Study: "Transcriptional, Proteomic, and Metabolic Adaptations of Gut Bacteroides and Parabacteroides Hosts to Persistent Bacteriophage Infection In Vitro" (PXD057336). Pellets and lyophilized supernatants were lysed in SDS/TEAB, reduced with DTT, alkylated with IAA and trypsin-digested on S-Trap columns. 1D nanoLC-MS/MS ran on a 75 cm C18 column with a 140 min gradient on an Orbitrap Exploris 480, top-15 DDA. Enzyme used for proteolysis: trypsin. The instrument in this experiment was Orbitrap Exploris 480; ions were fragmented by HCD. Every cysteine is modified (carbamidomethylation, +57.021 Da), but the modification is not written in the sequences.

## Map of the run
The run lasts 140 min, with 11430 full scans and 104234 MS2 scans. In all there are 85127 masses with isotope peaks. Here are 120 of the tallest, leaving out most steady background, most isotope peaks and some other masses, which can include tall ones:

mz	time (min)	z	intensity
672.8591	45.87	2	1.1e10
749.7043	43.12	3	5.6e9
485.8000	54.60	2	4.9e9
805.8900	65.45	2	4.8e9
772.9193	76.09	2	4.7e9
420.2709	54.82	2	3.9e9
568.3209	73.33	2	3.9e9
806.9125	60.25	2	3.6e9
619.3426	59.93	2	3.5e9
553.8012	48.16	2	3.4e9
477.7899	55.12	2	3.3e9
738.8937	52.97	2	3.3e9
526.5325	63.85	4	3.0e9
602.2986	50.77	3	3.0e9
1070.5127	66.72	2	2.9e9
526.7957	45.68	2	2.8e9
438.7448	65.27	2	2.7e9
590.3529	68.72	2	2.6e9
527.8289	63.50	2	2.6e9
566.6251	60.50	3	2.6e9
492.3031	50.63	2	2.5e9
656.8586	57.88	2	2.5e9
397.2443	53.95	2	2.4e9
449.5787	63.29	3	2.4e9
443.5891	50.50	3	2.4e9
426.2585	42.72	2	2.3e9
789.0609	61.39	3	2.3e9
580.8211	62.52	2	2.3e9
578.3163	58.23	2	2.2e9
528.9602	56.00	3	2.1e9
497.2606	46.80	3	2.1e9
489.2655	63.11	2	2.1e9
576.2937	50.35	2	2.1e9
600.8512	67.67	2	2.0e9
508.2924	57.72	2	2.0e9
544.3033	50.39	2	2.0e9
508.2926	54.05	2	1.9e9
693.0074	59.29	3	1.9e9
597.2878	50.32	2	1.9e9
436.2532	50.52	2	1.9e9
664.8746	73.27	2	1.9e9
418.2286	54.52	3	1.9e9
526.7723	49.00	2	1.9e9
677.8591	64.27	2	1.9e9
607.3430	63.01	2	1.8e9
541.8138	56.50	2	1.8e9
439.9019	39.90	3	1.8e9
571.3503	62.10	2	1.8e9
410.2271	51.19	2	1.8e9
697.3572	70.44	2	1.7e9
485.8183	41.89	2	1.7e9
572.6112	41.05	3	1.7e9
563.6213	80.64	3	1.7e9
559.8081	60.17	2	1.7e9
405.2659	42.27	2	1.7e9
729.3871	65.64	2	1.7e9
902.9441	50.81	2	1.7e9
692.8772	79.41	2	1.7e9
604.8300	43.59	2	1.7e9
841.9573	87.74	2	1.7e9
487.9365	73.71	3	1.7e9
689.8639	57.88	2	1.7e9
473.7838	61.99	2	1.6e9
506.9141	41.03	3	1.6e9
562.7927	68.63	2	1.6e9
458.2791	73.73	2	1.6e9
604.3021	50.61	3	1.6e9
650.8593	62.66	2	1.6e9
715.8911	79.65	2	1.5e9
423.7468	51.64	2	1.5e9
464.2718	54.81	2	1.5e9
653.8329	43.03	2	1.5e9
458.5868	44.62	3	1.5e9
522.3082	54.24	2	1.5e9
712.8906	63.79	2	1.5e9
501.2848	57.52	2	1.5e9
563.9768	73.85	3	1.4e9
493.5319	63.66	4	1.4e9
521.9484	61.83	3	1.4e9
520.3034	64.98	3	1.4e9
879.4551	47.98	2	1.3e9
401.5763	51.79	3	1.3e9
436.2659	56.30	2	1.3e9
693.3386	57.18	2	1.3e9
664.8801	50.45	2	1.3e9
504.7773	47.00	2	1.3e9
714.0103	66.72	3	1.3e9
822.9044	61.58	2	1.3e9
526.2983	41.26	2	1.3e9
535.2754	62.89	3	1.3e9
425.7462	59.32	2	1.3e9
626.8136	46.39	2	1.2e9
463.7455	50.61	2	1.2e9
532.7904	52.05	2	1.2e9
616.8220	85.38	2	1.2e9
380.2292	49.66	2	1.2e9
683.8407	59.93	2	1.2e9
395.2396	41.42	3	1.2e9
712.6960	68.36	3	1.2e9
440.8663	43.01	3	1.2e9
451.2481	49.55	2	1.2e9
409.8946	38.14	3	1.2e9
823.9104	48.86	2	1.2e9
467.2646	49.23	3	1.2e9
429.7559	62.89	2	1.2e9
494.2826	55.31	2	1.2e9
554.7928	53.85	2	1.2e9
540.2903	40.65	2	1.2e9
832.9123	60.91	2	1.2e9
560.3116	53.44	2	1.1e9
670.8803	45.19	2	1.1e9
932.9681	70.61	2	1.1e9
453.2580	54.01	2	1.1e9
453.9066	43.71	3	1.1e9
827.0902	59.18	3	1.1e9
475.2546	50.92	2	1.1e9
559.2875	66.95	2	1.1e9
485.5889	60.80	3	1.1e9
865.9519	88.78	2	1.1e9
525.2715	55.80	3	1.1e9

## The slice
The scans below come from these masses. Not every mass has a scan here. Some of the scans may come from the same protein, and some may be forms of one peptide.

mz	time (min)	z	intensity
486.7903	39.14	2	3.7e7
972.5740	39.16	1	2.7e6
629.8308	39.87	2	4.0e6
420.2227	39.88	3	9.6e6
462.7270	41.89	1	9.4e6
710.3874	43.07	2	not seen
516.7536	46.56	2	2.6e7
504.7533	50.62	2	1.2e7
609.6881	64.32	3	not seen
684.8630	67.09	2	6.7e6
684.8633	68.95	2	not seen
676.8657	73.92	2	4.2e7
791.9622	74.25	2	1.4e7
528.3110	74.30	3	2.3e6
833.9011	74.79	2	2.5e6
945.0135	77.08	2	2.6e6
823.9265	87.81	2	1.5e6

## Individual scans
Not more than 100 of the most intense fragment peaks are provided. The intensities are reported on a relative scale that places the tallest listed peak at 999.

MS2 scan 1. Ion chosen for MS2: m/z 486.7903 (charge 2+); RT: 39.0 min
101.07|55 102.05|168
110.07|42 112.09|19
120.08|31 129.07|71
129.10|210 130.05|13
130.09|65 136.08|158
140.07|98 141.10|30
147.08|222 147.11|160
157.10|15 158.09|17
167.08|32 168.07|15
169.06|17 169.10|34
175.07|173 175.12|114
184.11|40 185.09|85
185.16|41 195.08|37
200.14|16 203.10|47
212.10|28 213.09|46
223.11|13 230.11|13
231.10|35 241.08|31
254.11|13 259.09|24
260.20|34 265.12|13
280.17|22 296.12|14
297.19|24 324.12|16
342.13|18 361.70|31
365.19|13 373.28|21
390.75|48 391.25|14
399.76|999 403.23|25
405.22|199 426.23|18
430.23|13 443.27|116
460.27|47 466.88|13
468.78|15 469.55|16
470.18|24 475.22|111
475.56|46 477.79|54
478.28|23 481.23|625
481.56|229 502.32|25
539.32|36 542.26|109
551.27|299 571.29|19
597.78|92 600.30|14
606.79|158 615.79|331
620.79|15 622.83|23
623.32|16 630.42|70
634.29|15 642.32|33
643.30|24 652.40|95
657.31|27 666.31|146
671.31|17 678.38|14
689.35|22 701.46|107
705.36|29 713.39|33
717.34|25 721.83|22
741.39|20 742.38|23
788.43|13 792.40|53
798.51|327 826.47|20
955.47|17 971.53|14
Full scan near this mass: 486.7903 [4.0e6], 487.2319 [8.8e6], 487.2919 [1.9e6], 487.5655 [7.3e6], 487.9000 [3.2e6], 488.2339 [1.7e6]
Possible identities:
  SSPAKELLK (0.99)
From: DUF4980 domain-containing protein (DWX27_14135, A0AAQ0LMR9, Bacteroides intestinalis)
Ions assigned:
399.76	y7^2
798.51	y7
147.08	a2
129.10	y1-18
175.07	b2
102.05	immonium E
147.11	y1
443.27	y8^2
701.46	y6
652.40	int(PAKELL)
630.42	y5
130.09	y1-17
390.75	y7-18^2
539.32	int(PAKEL)
260.20	y2
713.39	b7
502.32	y4
297.19	int(PAK)
478.28	precursor-17^2
373.28	y3
826.47	b8
426.23	int(PAKE)
600.30	b6
254.11	b3-18

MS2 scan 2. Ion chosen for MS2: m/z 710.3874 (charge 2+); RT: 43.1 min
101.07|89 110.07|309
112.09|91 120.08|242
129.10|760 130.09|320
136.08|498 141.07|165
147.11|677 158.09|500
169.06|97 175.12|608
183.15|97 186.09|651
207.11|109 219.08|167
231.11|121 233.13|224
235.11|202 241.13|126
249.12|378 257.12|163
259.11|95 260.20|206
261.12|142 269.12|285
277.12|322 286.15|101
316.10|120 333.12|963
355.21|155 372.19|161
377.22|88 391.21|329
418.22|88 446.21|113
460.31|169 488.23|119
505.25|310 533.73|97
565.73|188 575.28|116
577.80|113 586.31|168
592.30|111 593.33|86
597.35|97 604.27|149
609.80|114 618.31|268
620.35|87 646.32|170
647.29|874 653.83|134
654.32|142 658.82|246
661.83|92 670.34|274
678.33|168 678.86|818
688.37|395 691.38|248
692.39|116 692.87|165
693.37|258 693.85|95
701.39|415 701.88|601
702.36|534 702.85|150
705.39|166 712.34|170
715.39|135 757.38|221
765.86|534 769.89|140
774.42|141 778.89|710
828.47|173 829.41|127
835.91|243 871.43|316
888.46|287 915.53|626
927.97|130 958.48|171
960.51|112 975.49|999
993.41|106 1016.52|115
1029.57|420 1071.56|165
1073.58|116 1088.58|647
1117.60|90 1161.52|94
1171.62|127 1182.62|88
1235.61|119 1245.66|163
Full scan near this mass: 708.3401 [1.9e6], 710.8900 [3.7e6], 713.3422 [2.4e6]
Possible identities:
  YARNPILTSTQR (0.99)
From: DUF4980 domain-containing protein (DWX27_14135, A0AAQ0LMR9, Bacteroides intestinalis)
Ions assigned:
915.53	y8
175.12	y1
701.88	precursor-17^2
158.09	y1-17
136.08	immonium Y
1029.57	y9
701.39	precursor-18^2
688.37	y6-17
391.21	b3
505.25	b4
235.11	b2
828.47	b7
705.39	y6
1245.66	b11
715.39	b6
488.23	b4-17
575.28	y5-17
592.30	y5
207.11	a2
286.15	y2-17
112.09	immonium R-17
1117.60	b10
101.07	immonium Q
620.35	y11-17^2
593.33	y10^2

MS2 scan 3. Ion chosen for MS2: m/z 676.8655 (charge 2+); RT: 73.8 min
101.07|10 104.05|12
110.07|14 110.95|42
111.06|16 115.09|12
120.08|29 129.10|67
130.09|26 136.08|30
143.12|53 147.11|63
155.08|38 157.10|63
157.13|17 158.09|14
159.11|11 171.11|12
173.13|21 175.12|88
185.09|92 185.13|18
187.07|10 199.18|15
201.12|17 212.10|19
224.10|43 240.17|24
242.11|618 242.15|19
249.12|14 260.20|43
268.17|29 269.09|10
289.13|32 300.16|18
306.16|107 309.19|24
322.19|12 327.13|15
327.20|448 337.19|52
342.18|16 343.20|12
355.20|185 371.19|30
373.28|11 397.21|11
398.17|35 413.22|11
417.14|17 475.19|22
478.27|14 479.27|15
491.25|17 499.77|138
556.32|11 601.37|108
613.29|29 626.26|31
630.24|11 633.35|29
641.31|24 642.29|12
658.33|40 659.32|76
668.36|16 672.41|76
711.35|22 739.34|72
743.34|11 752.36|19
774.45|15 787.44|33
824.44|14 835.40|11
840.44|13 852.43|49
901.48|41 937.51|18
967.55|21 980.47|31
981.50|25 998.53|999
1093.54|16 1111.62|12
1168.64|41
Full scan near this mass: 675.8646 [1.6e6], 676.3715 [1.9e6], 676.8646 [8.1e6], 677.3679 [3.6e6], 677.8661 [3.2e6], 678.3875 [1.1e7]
Possible identities:
  SPGIPNDAPMILK (0.99)
From: UDP-N-acetylmuramoylalanine--D-glutamate ligase (murD, A0AB37M9X7, Bacteroides intestinalis)
Ions assigned:
998.53	y9
242.11	b3
327.20	a4
355.20	b4
499.77	y9^2
601.37	y5
185.09	b2
672.41	y6
129.10	y1-18
157.10	a2
147.11	y1
143.12	int(GI-28)
337.19	b4-18
224.10	b3-18
260.20	y2
901.48	y8
1168.64	y11
155.08	int(PG)
398.17	int(PNDA)
787.44	y7
268.17	int(PGI)
633.35	y12^2
130.09	y1-17
981.50	y9-17
752.36	b8
212.10	int(PN)
491.25	y9-17^2
342.18	int(PMI)
668.36	precursor-17^2
1093.54	b11
104.05	immonium M
171.11	int(GI)
1111.62	y10
373.28	y3
413.22	int(APMI)
187.07	int(DA)

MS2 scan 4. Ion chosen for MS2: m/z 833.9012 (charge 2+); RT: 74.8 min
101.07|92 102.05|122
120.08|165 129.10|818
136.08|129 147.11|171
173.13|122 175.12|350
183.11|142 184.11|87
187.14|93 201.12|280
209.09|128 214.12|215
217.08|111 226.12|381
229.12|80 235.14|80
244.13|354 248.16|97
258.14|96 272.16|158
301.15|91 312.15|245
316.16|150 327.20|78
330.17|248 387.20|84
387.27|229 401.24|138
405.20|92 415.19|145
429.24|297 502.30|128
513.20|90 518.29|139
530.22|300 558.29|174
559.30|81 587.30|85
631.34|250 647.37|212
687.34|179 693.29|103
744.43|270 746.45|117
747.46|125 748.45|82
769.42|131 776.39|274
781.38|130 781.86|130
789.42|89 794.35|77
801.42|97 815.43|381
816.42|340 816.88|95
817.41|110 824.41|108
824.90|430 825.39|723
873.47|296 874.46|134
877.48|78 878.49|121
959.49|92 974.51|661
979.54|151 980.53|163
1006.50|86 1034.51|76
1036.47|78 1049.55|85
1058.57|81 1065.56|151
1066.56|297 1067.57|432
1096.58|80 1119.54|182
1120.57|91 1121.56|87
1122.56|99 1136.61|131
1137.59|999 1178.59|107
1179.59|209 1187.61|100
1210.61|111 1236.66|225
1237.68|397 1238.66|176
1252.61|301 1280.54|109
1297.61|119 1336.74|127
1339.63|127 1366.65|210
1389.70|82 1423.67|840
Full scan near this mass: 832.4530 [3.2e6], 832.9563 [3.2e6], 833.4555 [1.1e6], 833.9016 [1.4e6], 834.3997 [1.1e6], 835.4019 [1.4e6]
Possible identities:
  DKGNDYTEIEDLVR (0.99)
From: UDP-N-acetylmuramoylalanine--D-glutamate ligase (murD, A0AB37M9X7, Bacteroides intestinalis)
Ions assigned:
1137.59	y9
1423.67	y12
825.39	precursor-17^2
974.51	y8
824.90	precursor-18^2
226.12	b2-18
244.13	b2
175.12	y1
1252.61	y10
530.22	b5
873.47	y7
776.39	y13^2
744.43	y6
631.34	y5
387.27	y3
1366.65	y11
415.19	b4
136.08	immonium Y
502.30	y4
102.05	immonium E
1280.54	b11
693.29	b6
301.15	b3
513.20	b5-17
229.12	int(DL)
Another precursor seems to contribute: LSEVVASTMVGGATLTK, 2+, precursor 832.45. Ions: y1 147.11, b2 201.12, y2 248.16, b3 330.17, b4 429.24, y7 647.37, y9 877.48, y11 1065.56

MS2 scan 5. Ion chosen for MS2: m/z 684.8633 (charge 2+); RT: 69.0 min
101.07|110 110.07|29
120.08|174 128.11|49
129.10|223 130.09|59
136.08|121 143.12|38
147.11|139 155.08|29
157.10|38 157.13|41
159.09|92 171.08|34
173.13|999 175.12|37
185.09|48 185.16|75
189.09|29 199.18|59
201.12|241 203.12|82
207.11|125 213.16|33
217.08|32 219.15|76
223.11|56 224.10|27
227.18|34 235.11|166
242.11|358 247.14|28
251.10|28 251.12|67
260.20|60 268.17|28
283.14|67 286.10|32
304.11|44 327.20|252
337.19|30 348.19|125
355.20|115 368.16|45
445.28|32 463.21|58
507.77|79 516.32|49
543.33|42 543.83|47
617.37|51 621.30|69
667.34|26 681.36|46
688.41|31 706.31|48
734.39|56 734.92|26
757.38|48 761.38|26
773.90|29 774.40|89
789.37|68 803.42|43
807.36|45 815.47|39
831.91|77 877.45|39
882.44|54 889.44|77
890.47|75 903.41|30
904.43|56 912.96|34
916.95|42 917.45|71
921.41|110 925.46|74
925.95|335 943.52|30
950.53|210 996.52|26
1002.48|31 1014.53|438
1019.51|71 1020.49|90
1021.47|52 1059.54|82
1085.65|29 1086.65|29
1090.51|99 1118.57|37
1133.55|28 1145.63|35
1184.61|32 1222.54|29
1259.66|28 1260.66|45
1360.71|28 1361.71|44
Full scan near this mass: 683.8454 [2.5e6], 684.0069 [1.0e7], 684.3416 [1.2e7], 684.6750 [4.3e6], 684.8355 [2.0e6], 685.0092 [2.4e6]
Relative to scan 3, the neutral mass is about 16.00 Da heavier. Recurring here: scan 3's b2, b3, b4, y1 and y2. Shifted by that mass, divided by the ion's charge: scan 3's y5 to 617.37, y6 to 688.41, y9 to 1014.53, y9^2 to 507.77.
Possible identities:
  SPGIPNDAPM[Oxidation]ILK (0.99)
From: UDP-N-acetylmuramoylalanine--D-glutamate ligase (murD, A0AB37M9X7, Bacteroides intestinalis)
Ions assigned:
1014.53	y9
242.11	b3
327.20	a4
129.10	y1-18
950.53	y9-64
147.11	y1
355.20	b4
507.77	y9^2
260.20	y2
130.09	y1-17
617.37	y5
185.09	b2
157.10	a2
688.41	y6
337.19	b4-18
224.10	b3-18
996.52	y9-18
Another precursor seems to contribute: FYGLGADGTVGANK, 2+, precursor 685.34. Ions: b3 368.16, y8 761.38, y10 889.44, y12 1059.54

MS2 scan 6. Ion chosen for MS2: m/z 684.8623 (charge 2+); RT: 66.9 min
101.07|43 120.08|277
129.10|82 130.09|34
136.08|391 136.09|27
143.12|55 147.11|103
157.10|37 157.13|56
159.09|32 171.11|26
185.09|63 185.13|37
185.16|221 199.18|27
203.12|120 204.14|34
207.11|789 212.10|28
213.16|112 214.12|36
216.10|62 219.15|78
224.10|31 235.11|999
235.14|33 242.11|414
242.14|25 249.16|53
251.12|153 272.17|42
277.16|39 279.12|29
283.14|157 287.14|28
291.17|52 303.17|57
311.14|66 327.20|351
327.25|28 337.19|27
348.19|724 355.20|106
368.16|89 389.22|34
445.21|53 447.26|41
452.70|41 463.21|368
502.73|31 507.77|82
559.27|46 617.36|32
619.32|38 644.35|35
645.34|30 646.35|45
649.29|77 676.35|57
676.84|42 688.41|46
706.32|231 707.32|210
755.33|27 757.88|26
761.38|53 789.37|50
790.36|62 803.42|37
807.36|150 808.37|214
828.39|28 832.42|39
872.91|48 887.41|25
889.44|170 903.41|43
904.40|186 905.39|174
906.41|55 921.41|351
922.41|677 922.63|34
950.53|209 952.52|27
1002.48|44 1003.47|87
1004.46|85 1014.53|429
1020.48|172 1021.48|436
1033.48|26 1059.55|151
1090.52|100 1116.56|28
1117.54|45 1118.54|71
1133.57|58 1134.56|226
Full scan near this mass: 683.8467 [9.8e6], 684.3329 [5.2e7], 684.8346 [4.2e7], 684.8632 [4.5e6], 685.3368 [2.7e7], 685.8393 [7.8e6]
The same precursor as scan 5, but 2 min earlier. Recurring here: that scan's b2, b3, b4, y1, y5, y6, y9 and y9^2.
Possible identities:
  SPGIPNDAPM[Oxidation]ILK (0.90)
From: UDP-N-acetylmuramoylalanine--D-glutamate ligase (murD, A0AB37M9X7, Bacteroides intestinalis)
Ions assigned:
1014.53	y9
242.11	b3
327.20	a4
950.53	y9-64
355.20	b4
147.11	y1
507.77	y9^2
129.10	y1-18
185.09	b2
676.35	precursor-17^2
688.41	y6
157.10	a2
803.42	y7
214.12	a3
130.09	y1-17
617.36	y5
224.10	b3-18
337.19	b4-18

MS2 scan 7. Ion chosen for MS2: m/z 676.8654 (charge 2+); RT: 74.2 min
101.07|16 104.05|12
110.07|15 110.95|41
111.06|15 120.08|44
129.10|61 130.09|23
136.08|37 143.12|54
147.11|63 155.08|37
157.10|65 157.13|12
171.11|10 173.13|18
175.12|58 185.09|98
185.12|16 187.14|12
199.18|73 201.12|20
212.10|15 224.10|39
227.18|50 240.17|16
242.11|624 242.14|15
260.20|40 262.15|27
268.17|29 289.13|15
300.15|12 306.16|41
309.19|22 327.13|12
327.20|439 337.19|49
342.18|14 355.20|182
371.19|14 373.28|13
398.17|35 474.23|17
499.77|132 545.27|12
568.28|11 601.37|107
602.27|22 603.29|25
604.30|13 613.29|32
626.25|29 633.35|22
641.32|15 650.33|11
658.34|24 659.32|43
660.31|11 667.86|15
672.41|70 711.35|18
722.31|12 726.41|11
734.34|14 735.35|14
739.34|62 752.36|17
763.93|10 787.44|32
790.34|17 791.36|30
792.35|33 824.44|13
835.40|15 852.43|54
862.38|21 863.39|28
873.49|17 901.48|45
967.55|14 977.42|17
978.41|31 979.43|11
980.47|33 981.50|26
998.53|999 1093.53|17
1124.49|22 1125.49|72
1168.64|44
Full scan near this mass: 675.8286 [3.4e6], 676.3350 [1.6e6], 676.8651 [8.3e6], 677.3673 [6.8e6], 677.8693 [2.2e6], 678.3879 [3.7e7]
Same precursor as scan 3 and at about the same time. Recurring here: scan 3's y5, y6, y7, y8, y9, y9^2, y11 and y12^2.
Possible identities:
  SPGIPNDAPMILK (0.99)
From: UDP-N-acetylmuramoylalanine--D-glutamate ligase (murD, A0AB37M9X7, Bacteroides intestinalis)
Ions assigned:
998.53	y9
242.11	b3
327.20	a4
355.20	b4
499.77	y9^2
601.37	y5
185.09	b2
199.18	int(IL-28)
672.41	y6
157.10	a2
147.11	y1
129.10	y1-18
143.12	int(GI-28)
227.18	int(IL)
337.19	b4-18
901.48	y8
1168.64	y11
260.20	y2
224.10	b3-18
155.08	int(PG)
398.17	int(PNDA)
787.44	y7
268.17	int(PGI)
981.50	y9-17
130.09	y1-17
633.35	y12^2
1093.53	b11
752.36	b8
667.86	precursor-18^2
212.10	int(PN)
342.18	int(PMI)
373.28	y3
104.05	immonium M
171.11	int(GI)

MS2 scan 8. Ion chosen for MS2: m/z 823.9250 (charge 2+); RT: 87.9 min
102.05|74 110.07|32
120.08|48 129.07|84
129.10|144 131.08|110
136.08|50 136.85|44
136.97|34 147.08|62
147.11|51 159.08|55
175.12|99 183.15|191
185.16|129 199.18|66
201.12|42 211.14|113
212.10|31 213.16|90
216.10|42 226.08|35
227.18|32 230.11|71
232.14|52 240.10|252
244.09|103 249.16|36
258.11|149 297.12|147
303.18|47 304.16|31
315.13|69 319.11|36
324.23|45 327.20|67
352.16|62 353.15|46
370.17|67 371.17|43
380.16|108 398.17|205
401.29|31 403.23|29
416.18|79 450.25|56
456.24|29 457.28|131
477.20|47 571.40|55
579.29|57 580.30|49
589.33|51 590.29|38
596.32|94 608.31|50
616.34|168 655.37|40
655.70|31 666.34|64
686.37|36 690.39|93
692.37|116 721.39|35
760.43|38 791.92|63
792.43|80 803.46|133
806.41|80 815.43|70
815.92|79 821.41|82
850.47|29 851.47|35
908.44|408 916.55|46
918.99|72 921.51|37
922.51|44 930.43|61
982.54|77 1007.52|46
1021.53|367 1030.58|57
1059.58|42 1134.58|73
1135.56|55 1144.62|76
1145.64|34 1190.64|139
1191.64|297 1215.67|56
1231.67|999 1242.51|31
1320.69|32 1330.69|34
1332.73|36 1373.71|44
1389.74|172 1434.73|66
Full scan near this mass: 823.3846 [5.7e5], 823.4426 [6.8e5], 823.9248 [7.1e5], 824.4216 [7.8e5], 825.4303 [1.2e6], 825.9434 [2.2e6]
Possible identities:
  EQGTPIISEIEFAGR (0.99)
From: UDP-N-acetylmuramoylalanine--D-glutamate ligase (murD, A0AB37M9X7, Bacteroides intestinalis)
Ions assigned:
1231.67	y11
908.44	y8
1021.53	y9
240.10	b2-18
398.17	b4-18
183.15	int(PI-28)
1389.74	y13
616.34	y11^2
258.11	b2
297.12	b3-18
692.37	y6
211.14	int(PI)
131.08	int(GT-28)
175.12	y1
129.07	int(AG)
821.41	y7
416.18	b4
102.05	a1
230.11	a2
315.13	b3
199.18	int(II-28)
579.29	y5
450.25	y4
159.08	int(GT)
232.14	y2
608.31	b6-18
120.08	immonium F
303.18	y3
324.23	int(PII)
201.12	int(IS)
686.37	y13-18^2
1332.73	y12
721.39	b7-18
227.18	int(II)
Another precursor seems to contribute: IVNEPTAAALAYGLDK, 2+, precursor 823.44. Ions: y1 147.11, b2 213.16, b3 327.20, b4 456.24, y6 666.34, y8 850.47, y9 921.51, y12 1190.64

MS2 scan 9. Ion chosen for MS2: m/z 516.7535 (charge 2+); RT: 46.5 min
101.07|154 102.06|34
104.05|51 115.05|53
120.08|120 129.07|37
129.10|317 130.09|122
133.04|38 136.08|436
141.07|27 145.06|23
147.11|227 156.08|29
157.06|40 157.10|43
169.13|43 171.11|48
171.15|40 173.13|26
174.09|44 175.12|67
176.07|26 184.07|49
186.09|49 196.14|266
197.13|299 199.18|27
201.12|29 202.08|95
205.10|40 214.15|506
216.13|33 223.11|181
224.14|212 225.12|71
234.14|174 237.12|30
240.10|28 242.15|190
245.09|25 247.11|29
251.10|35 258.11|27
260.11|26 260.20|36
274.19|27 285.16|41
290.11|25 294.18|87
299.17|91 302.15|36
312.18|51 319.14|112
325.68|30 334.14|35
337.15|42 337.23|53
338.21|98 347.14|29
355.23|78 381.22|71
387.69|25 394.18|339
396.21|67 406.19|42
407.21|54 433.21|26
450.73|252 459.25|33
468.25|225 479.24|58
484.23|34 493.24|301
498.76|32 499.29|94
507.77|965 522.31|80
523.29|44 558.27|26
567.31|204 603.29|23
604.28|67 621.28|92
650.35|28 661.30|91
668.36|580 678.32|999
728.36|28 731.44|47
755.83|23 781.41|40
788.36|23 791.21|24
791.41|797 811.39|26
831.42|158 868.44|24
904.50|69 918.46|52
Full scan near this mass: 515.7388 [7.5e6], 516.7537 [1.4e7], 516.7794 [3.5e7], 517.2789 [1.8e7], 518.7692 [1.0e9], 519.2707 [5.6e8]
Possible identities:
  GGSYTVSSFK (0.99)
From: DUF4980 domain-containing protein (DWX27_14135, A0AAQ0LMR9, Bacteroides intestinalis)
Ions assigned:
668.36	y6
136.08	immonium Y
129.10	y1-18
450.73	y8-18^2
147.11	y1
468.25	y4
567.31	y5
831.42	y7
130.09	y1-17
120.08	immonium F
202.08	b3
294.18	y2
381.22	y3
479.24	y9-18^2
407.21	y7-18^2
115.05	b2
918.46	y8
184.07	b3-18
174.09	a3
325.68	y6-18^2
347.14	b4-18
650.35	y6-18
Another precursor seems to contribute: QLLGQVCSK, 2+, precursor 516.78. Ions: y2 234.14, b2 242.15, b3 355.23, y3 394.18, y4 493.24, y6 678.32, y7 791.41, y8 904.50

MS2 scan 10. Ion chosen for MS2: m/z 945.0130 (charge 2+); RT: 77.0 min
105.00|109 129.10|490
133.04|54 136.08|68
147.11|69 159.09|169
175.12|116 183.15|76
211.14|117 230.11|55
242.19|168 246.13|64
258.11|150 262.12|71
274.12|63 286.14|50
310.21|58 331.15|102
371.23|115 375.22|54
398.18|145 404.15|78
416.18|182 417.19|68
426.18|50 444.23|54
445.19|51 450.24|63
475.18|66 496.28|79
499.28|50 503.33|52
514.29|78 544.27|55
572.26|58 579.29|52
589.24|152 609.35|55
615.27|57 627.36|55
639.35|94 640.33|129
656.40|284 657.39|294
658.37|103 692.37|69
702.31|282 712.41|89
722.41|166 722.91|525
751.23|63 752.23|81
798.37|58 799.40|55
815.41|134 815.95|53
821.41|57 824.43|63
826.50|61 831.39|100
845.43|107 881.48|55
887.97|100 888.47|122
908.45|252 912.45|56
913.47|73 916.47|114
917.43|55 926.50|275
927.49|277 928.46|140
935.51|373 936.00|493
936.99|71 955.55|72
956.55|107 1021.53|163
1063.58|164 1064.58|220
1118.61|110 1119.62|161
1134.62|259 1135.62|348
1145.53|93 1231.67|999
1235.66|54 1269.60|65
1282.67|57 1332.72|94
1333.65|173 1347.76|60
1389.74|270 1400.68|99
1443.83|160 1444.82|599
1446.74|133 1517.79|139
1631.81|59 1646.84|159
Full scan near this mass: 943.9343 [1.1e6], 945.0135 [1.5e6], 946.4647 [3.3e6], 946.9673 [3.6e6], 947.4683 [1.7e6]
Possible identities:
  LKEQGTPIISEIEFAGR with an M+1 precursor (0.99)
From: UDP-N-acetylmuramoylalanine--D-glutamate ligase (murD, A0AB37M9X7, Bacteroides intestinalis)
Ions assigned:
1231.67	y11
936.00	precursor-17^2
935.51	precursor-18^2
1135.62	y10 13C
1389.74	y13
1134.62	y10
908.45	y8
242.19	b2
1021.53	y9
1646.84	y15
1517.79	y14
815.41	y15-17^2
640.33	b6-17
888.47	y16^2 13C
175.12	y1
371.23	b3
887.97	y16^2
1332.72	y12
639.35	b6-18
692.37	y6
450.24	y4
821.41	y7
579.29	y5
499.28	b4

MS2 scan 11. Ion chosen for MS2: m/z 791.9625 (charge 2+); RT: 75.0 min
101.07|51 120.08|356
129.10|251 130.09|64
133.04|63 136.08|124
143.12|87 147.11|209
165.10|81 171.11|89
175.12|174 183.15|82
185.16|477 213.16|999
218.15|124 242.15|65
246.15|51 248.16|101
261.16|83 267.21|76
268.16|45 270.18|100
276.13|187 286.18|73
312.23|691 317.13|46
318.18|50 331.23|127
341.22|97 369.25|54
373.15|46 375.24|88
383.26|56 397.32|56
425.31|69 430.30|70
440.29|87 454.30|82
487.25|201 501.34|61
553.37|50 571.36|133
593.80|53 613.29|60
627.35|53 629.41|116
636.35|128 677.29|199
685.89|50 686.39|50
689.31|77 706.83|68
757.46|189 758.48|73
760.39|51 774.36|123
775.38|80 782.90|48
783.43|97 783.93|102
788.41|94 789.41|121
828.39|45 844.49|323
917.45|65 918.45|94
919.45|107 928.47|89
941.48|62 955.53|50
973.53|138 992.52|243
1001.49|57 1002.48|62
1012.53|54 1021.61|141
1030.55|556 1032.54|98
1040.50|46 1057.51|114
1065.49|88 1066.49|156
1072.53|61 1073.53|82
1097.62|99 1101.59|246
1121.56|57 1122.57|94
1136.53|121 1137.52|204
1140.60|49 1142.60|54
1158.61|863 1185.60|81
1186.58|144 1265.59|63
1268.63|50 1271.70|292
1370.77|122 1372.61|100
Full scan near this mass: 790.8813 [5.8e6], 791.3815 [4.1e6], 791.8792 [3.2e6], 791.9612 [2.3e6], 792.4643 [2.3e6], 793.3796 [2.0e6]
Possible identities:
  IVVLGAGESGAGAAVLAK (0.99)
From: UDP-N-acetylmuramoylalanine--D-glutamate ligase (murD, A0AB37M9X7, Bacteroides intestinalis)
Ions assigned:
213.16	b2
1158.61	y14
312.23	b3
1030.55	y12
185.16	a2
844.49	y10
1271.70	y15
129.10	y1-18
1101.59	y13
147.11	y1
757.46	y9
973.53	y11
636.35	y15^2
331.23	y3
218.15	y2
1370.77	y16
270.18	int(VLG)
341.22	int(VLGA)
430.30	y4
425.31	b4
242.15	int(LGA)
130.09	y1-17
501.34	y5
397.32	a4
369.25	int(VVLG)
627.35	y15-18^2
686.39	y16^2 13C
685.89	y16^2
553.37	b6
1140.60	y14-18
Another precursor seems to contribute: GIFQAM[Oxidation]EGCPVTVR, 2+, precursor 790.88. Ions: b2 171.11, y1 175.12, b3 318.18, y3 375.24, y7 788.41, y8 917.45

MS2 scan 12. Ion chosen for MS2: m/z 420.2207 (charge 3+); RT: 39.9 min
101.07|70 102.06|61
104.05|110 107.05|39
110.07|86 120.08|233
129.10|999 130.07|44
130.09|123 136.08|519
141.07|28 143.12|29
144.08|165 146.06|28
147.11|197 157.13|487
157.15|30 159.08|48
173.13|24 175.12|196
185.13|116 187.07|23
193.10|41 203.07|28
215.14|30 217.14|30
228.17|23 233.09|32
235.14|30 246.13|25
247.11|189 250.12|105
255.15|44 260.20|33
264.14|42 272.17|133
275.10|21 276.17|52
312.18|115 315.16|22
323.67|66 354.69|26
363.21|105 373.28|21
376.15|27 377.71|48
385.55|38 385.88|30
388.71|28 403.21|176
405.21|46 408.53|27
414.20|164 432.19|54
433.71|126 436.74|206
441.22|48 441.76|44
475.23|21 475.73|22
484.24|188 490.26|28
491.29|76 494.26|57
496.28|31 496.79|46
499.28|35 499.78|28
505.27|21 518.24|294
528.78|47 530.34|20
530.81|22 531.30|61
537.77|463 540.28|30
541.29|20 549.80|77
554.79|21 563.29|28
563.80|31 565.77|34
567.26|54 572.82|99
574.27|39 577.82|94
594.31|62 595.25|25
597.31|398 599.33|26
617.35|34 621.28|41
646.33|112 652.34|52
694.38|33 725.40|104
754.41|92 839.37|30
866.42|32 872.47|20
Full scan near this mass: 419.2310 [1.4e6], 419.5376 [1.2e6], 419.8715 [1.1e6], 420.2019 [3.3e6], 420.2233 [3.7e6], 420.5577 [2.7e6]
Possible identities:
  ALSDFKGVEHR (0.90)
From: UDP-N-acetylmuramoylalanine--D-glutamate ligase (murD, A0AB37M9X7, Bacteroides intestinalis)
Ions assigned:
157.13	a2
537.77	y9^2
597.31	y5
120.08	immonium F
436.74	y7^2
175.12	y1
185.13	b2
312.18	y2
363.21	y6^2
725.40	y6
110.07	immonium H
594.31	y10^2
102.06	immonium E
494.26	y8^2
441.22	y3
354.69	y6-17^2
872.47	y7
Another precursor seems to contribute: NYVKHEDLLK, 3+, precursor 420.23. Ions: y1 147.11, y2 260.20, y3 373.28, b4 505.27, y5 617.35, y6 754.41

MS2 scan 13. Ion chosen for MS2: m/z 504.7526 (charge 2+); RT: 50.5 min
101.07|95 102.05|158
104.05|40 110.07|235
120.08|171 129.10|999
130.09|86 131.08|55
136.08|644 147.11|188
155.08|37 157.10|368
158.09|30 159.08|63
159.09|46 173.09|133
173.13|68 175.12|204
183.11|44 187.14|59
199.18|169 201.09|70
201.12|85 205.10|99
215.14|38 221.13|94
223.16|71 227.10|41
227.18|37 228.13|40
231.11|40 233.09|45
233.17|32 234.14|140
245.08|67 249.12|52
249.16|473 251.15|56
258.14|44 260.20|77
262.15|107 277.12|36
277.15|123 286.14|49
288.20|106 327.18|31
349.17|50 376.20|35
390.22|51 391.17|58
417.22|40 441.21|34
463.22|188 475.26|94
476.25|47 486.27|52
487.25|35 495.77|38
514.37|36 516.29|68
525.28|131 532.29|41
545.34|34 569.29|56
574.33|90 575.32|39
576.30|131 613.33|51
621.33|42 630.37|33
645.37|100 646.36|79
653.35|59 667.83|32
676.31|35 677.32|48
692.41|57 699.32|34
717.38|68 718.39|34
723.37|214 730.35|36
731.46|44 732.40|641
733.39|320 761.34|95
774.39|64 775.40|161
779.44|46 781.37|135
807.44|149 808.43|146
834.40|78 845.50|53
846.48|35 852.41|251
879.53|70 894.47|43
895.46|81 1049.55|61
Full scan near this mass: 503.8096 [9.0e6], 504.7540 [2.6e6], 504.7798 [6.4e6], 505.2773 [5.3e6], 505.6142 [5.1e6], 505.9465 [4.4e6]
Possible identities:
  GVEFINDSK (0.99)
From: UDP-N-acetylmuramoylalanine--D-glutamate ligase (murD, A0AB37M9X7, Bacteroides intestinalis)
Ions assigned:
129.10	a2
157.10	b2
852.41	y7
723.37	y6
147.11	y1
463.22	y4
120.08	immonium F
102.05	immonium E
234.14	y2
576.30	y5
130.09	y1-17
834.40	y7-18
349.17	y3
286.14	b3
258.14	a3
Another precursor seems to contribute: YLSAVVNSR, 2+, precursor 504.78. Ions: y1 175.12, y2 262.15, b2 277.15, y4 475.26, y5 574.33, y6 645.37, y7 732.40

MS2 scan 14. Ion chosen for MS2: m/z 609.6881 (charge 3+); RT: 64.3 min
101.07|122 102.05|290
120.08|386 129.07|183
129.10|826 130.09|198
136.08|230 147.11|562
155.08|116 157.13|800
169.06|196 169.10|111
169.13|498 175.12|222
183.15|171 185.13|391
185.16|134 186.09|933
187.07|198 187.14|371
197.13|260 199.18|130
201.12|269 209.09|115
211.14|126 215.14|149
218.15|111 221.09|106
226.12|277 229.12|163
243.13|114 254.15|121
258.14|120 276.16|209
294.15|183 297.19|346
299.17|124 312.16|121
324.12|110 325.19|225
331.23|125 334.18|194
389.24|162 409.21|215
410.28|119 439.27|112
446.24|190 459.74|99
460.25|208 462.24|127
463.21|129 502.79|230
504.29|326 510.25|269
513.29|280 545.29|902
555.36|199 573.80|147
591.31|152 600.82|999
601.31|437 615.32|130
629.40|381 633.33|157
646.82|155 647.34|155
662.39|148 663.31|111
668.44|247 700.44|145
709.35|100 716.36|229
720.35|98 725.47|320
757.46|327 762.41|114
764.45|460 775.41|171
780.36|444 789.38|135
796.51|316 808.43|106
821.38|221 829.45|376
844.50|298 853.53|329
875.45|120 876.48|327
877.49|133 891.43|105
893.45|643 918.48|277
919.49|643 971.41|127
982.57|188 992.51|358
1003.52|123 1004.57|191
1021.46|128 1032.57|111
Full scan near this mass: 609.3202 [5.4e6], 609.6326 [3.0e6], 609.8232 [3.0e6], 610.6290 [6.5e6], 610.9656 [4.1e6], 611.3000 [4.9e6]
Possible identities:
  SRIVVLGAGESGAGAAVLAK with an M+1 precursor (0.99)
From: UDP-N-acetylmuramoylalanine--D-glutamate ligase (murD, A0AB37M9X7, Bacteroides intestinalis)
Ions assigned:
129.10	y1-18
147.11	y1
629.40	y7
853.53	b9
757.46	y9
725.47	b7
796.51	b8
844.50	y10
102.05	immonium E
201.12	y2-17
668.44	b6
555.36	b5
130.09	y1-17
982.57	b10
700.44	y8
331.23	y3
439.27	b4-17
218.15	y2

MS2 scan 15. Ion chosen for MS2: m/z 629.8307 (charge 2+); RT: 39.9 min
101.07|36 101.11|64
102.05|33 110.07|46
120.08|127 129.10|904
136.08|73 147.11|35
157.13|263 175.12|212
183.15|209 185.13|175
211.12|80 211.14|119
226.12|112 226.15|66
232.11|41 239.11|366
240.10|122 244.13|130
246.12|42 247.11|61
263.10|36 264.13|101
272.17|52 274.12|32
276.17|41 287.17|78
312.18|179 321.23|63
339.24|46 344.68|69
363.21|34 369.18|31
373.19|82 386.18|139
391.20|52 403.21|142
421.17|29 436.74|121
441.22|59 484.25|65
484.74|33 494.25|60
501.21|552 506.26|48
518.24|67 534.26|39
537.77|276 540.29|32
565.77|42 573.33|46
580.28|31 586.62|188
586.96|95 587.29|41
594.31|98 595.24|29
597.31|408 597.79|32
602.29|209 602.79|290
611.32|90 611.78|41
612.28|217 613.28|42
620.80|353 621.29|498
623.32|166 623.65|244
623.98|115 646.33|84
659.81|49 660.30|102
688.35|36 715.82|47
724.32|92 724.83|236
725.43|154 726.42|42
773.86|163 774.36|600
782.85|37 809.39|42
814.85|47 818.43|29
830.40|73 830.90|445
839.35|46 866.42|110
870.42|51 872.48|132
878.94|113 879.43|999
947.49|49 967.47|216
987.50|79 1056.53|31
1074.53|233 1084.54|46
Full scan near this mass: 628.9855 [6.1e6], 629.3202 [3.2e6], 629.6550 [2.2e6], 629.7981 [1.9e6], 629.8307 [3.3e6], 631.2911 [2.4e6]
The same neutral mass as scan 12, in a different charge state and at about the same time. The peaks in common include scan 12's y3, y5, y6^2, y7, y7^2, y8^2, y9^2 and y10^2.
Possible identities:
  ALSDFKGVEHR (0.99)
From: UDP-N-acetylmuramoylalanine--D-glutamate ligase (murD, A0AB37M9X7, Bacteroides intestinalis)
Ions assigned:
597.31	y5
537.77	y9^2
157.13	a2
1074.53	y9
175.12	y1
312.18	y2
185.13	b2
872.48	y7
120.08	immonium F
436.74	y7^2
594.31	y10^2
987.50	y8
101.11	immonium K
494.25	y8^2
441.22	y3
391.20	int(DFK)
947.49	b9
506.26	a5
110.07	immonium H
1084.54	b10
534.26	b5
363.21	y6^2
102.05	immonium E
540.29	y4
1056.53	y9-18
580.28	y5-17
369.18	b4-18
818.43	b8
Another precursor seems to contribute: QYTGYKDMPR, 2+, precursor 629.80. Ions: y3 403.21, y4 518.24, y5 646.33, y6 809.39, y7 866.42, y8 967.47

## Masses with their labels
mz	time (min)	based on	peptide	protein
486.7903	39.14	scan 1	SSPAKELLK	DUF4980 domain-containing protein (A0AAQ0LMR9)
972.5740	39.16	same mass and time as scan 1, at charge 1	SSPAKELLK	DUF4980 domain-containing protein (A0AAQ0LMR9)
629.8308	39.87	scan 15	ALSDFKGVEHR	murD
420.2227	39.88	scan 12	ALSDFKGVEHR	murD
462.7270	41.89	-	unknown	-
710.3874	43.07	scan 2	YARNPILTSTQR	DUF4980 domain-containing protein (A0AAQ0LMR9)
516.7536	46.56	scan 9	GGSYTVSSFK	DUF4980 domain-containing protein (A0AAQ0LMR9)
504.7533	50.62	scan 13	GVEFINDSK	murD
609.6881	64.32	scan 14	SRIVVLGAGESGAGAAVLAK with an M+1 precursor	murD
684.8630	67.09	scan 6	SPGIPNDAPM[Oxidation]ILK	murD
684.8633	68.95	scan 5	SPGIPNDAPM[Oxidation]ILK	murD
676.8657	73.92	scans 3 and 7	SPGIPNDAPMILK	murD
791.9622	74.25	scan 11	IVVLGAGESGAGAAVLAK	murD
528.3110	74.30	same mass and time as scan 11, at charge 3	IVVLGAGESGAGAAVLAK	murD
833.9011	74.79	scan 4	DKGNDYTEIEDLVR	murD
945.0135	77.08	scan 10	LKEQGTPIISEIEFAGR with an M+1 precursor	murD
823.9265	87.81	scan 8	EQGTPIISEIEFAGR	murD

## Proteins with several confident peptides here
- Scans 1, 2 and 9: 3 peptides of DUF4980 domain-containing protein (DWX27_14135, A0AAQ0LMR9, Bacteroides intestinalis). These scans cover residues 254-265, 440-448 and 586-595 of its 600 residues.
- Scans 3, 4, 5, 6, 7, 8, 10, 11, 12, 13, 14 and 15: 8 peptides of UDP-N-acetylmuramoylalanine--D-glutamate ligase (murD, A0AB37M9X7, Bacteroides intestinalis). These scans cover residues 2-21, 69-98, 298-308, 317-325 and 351-364 of its 444 residues.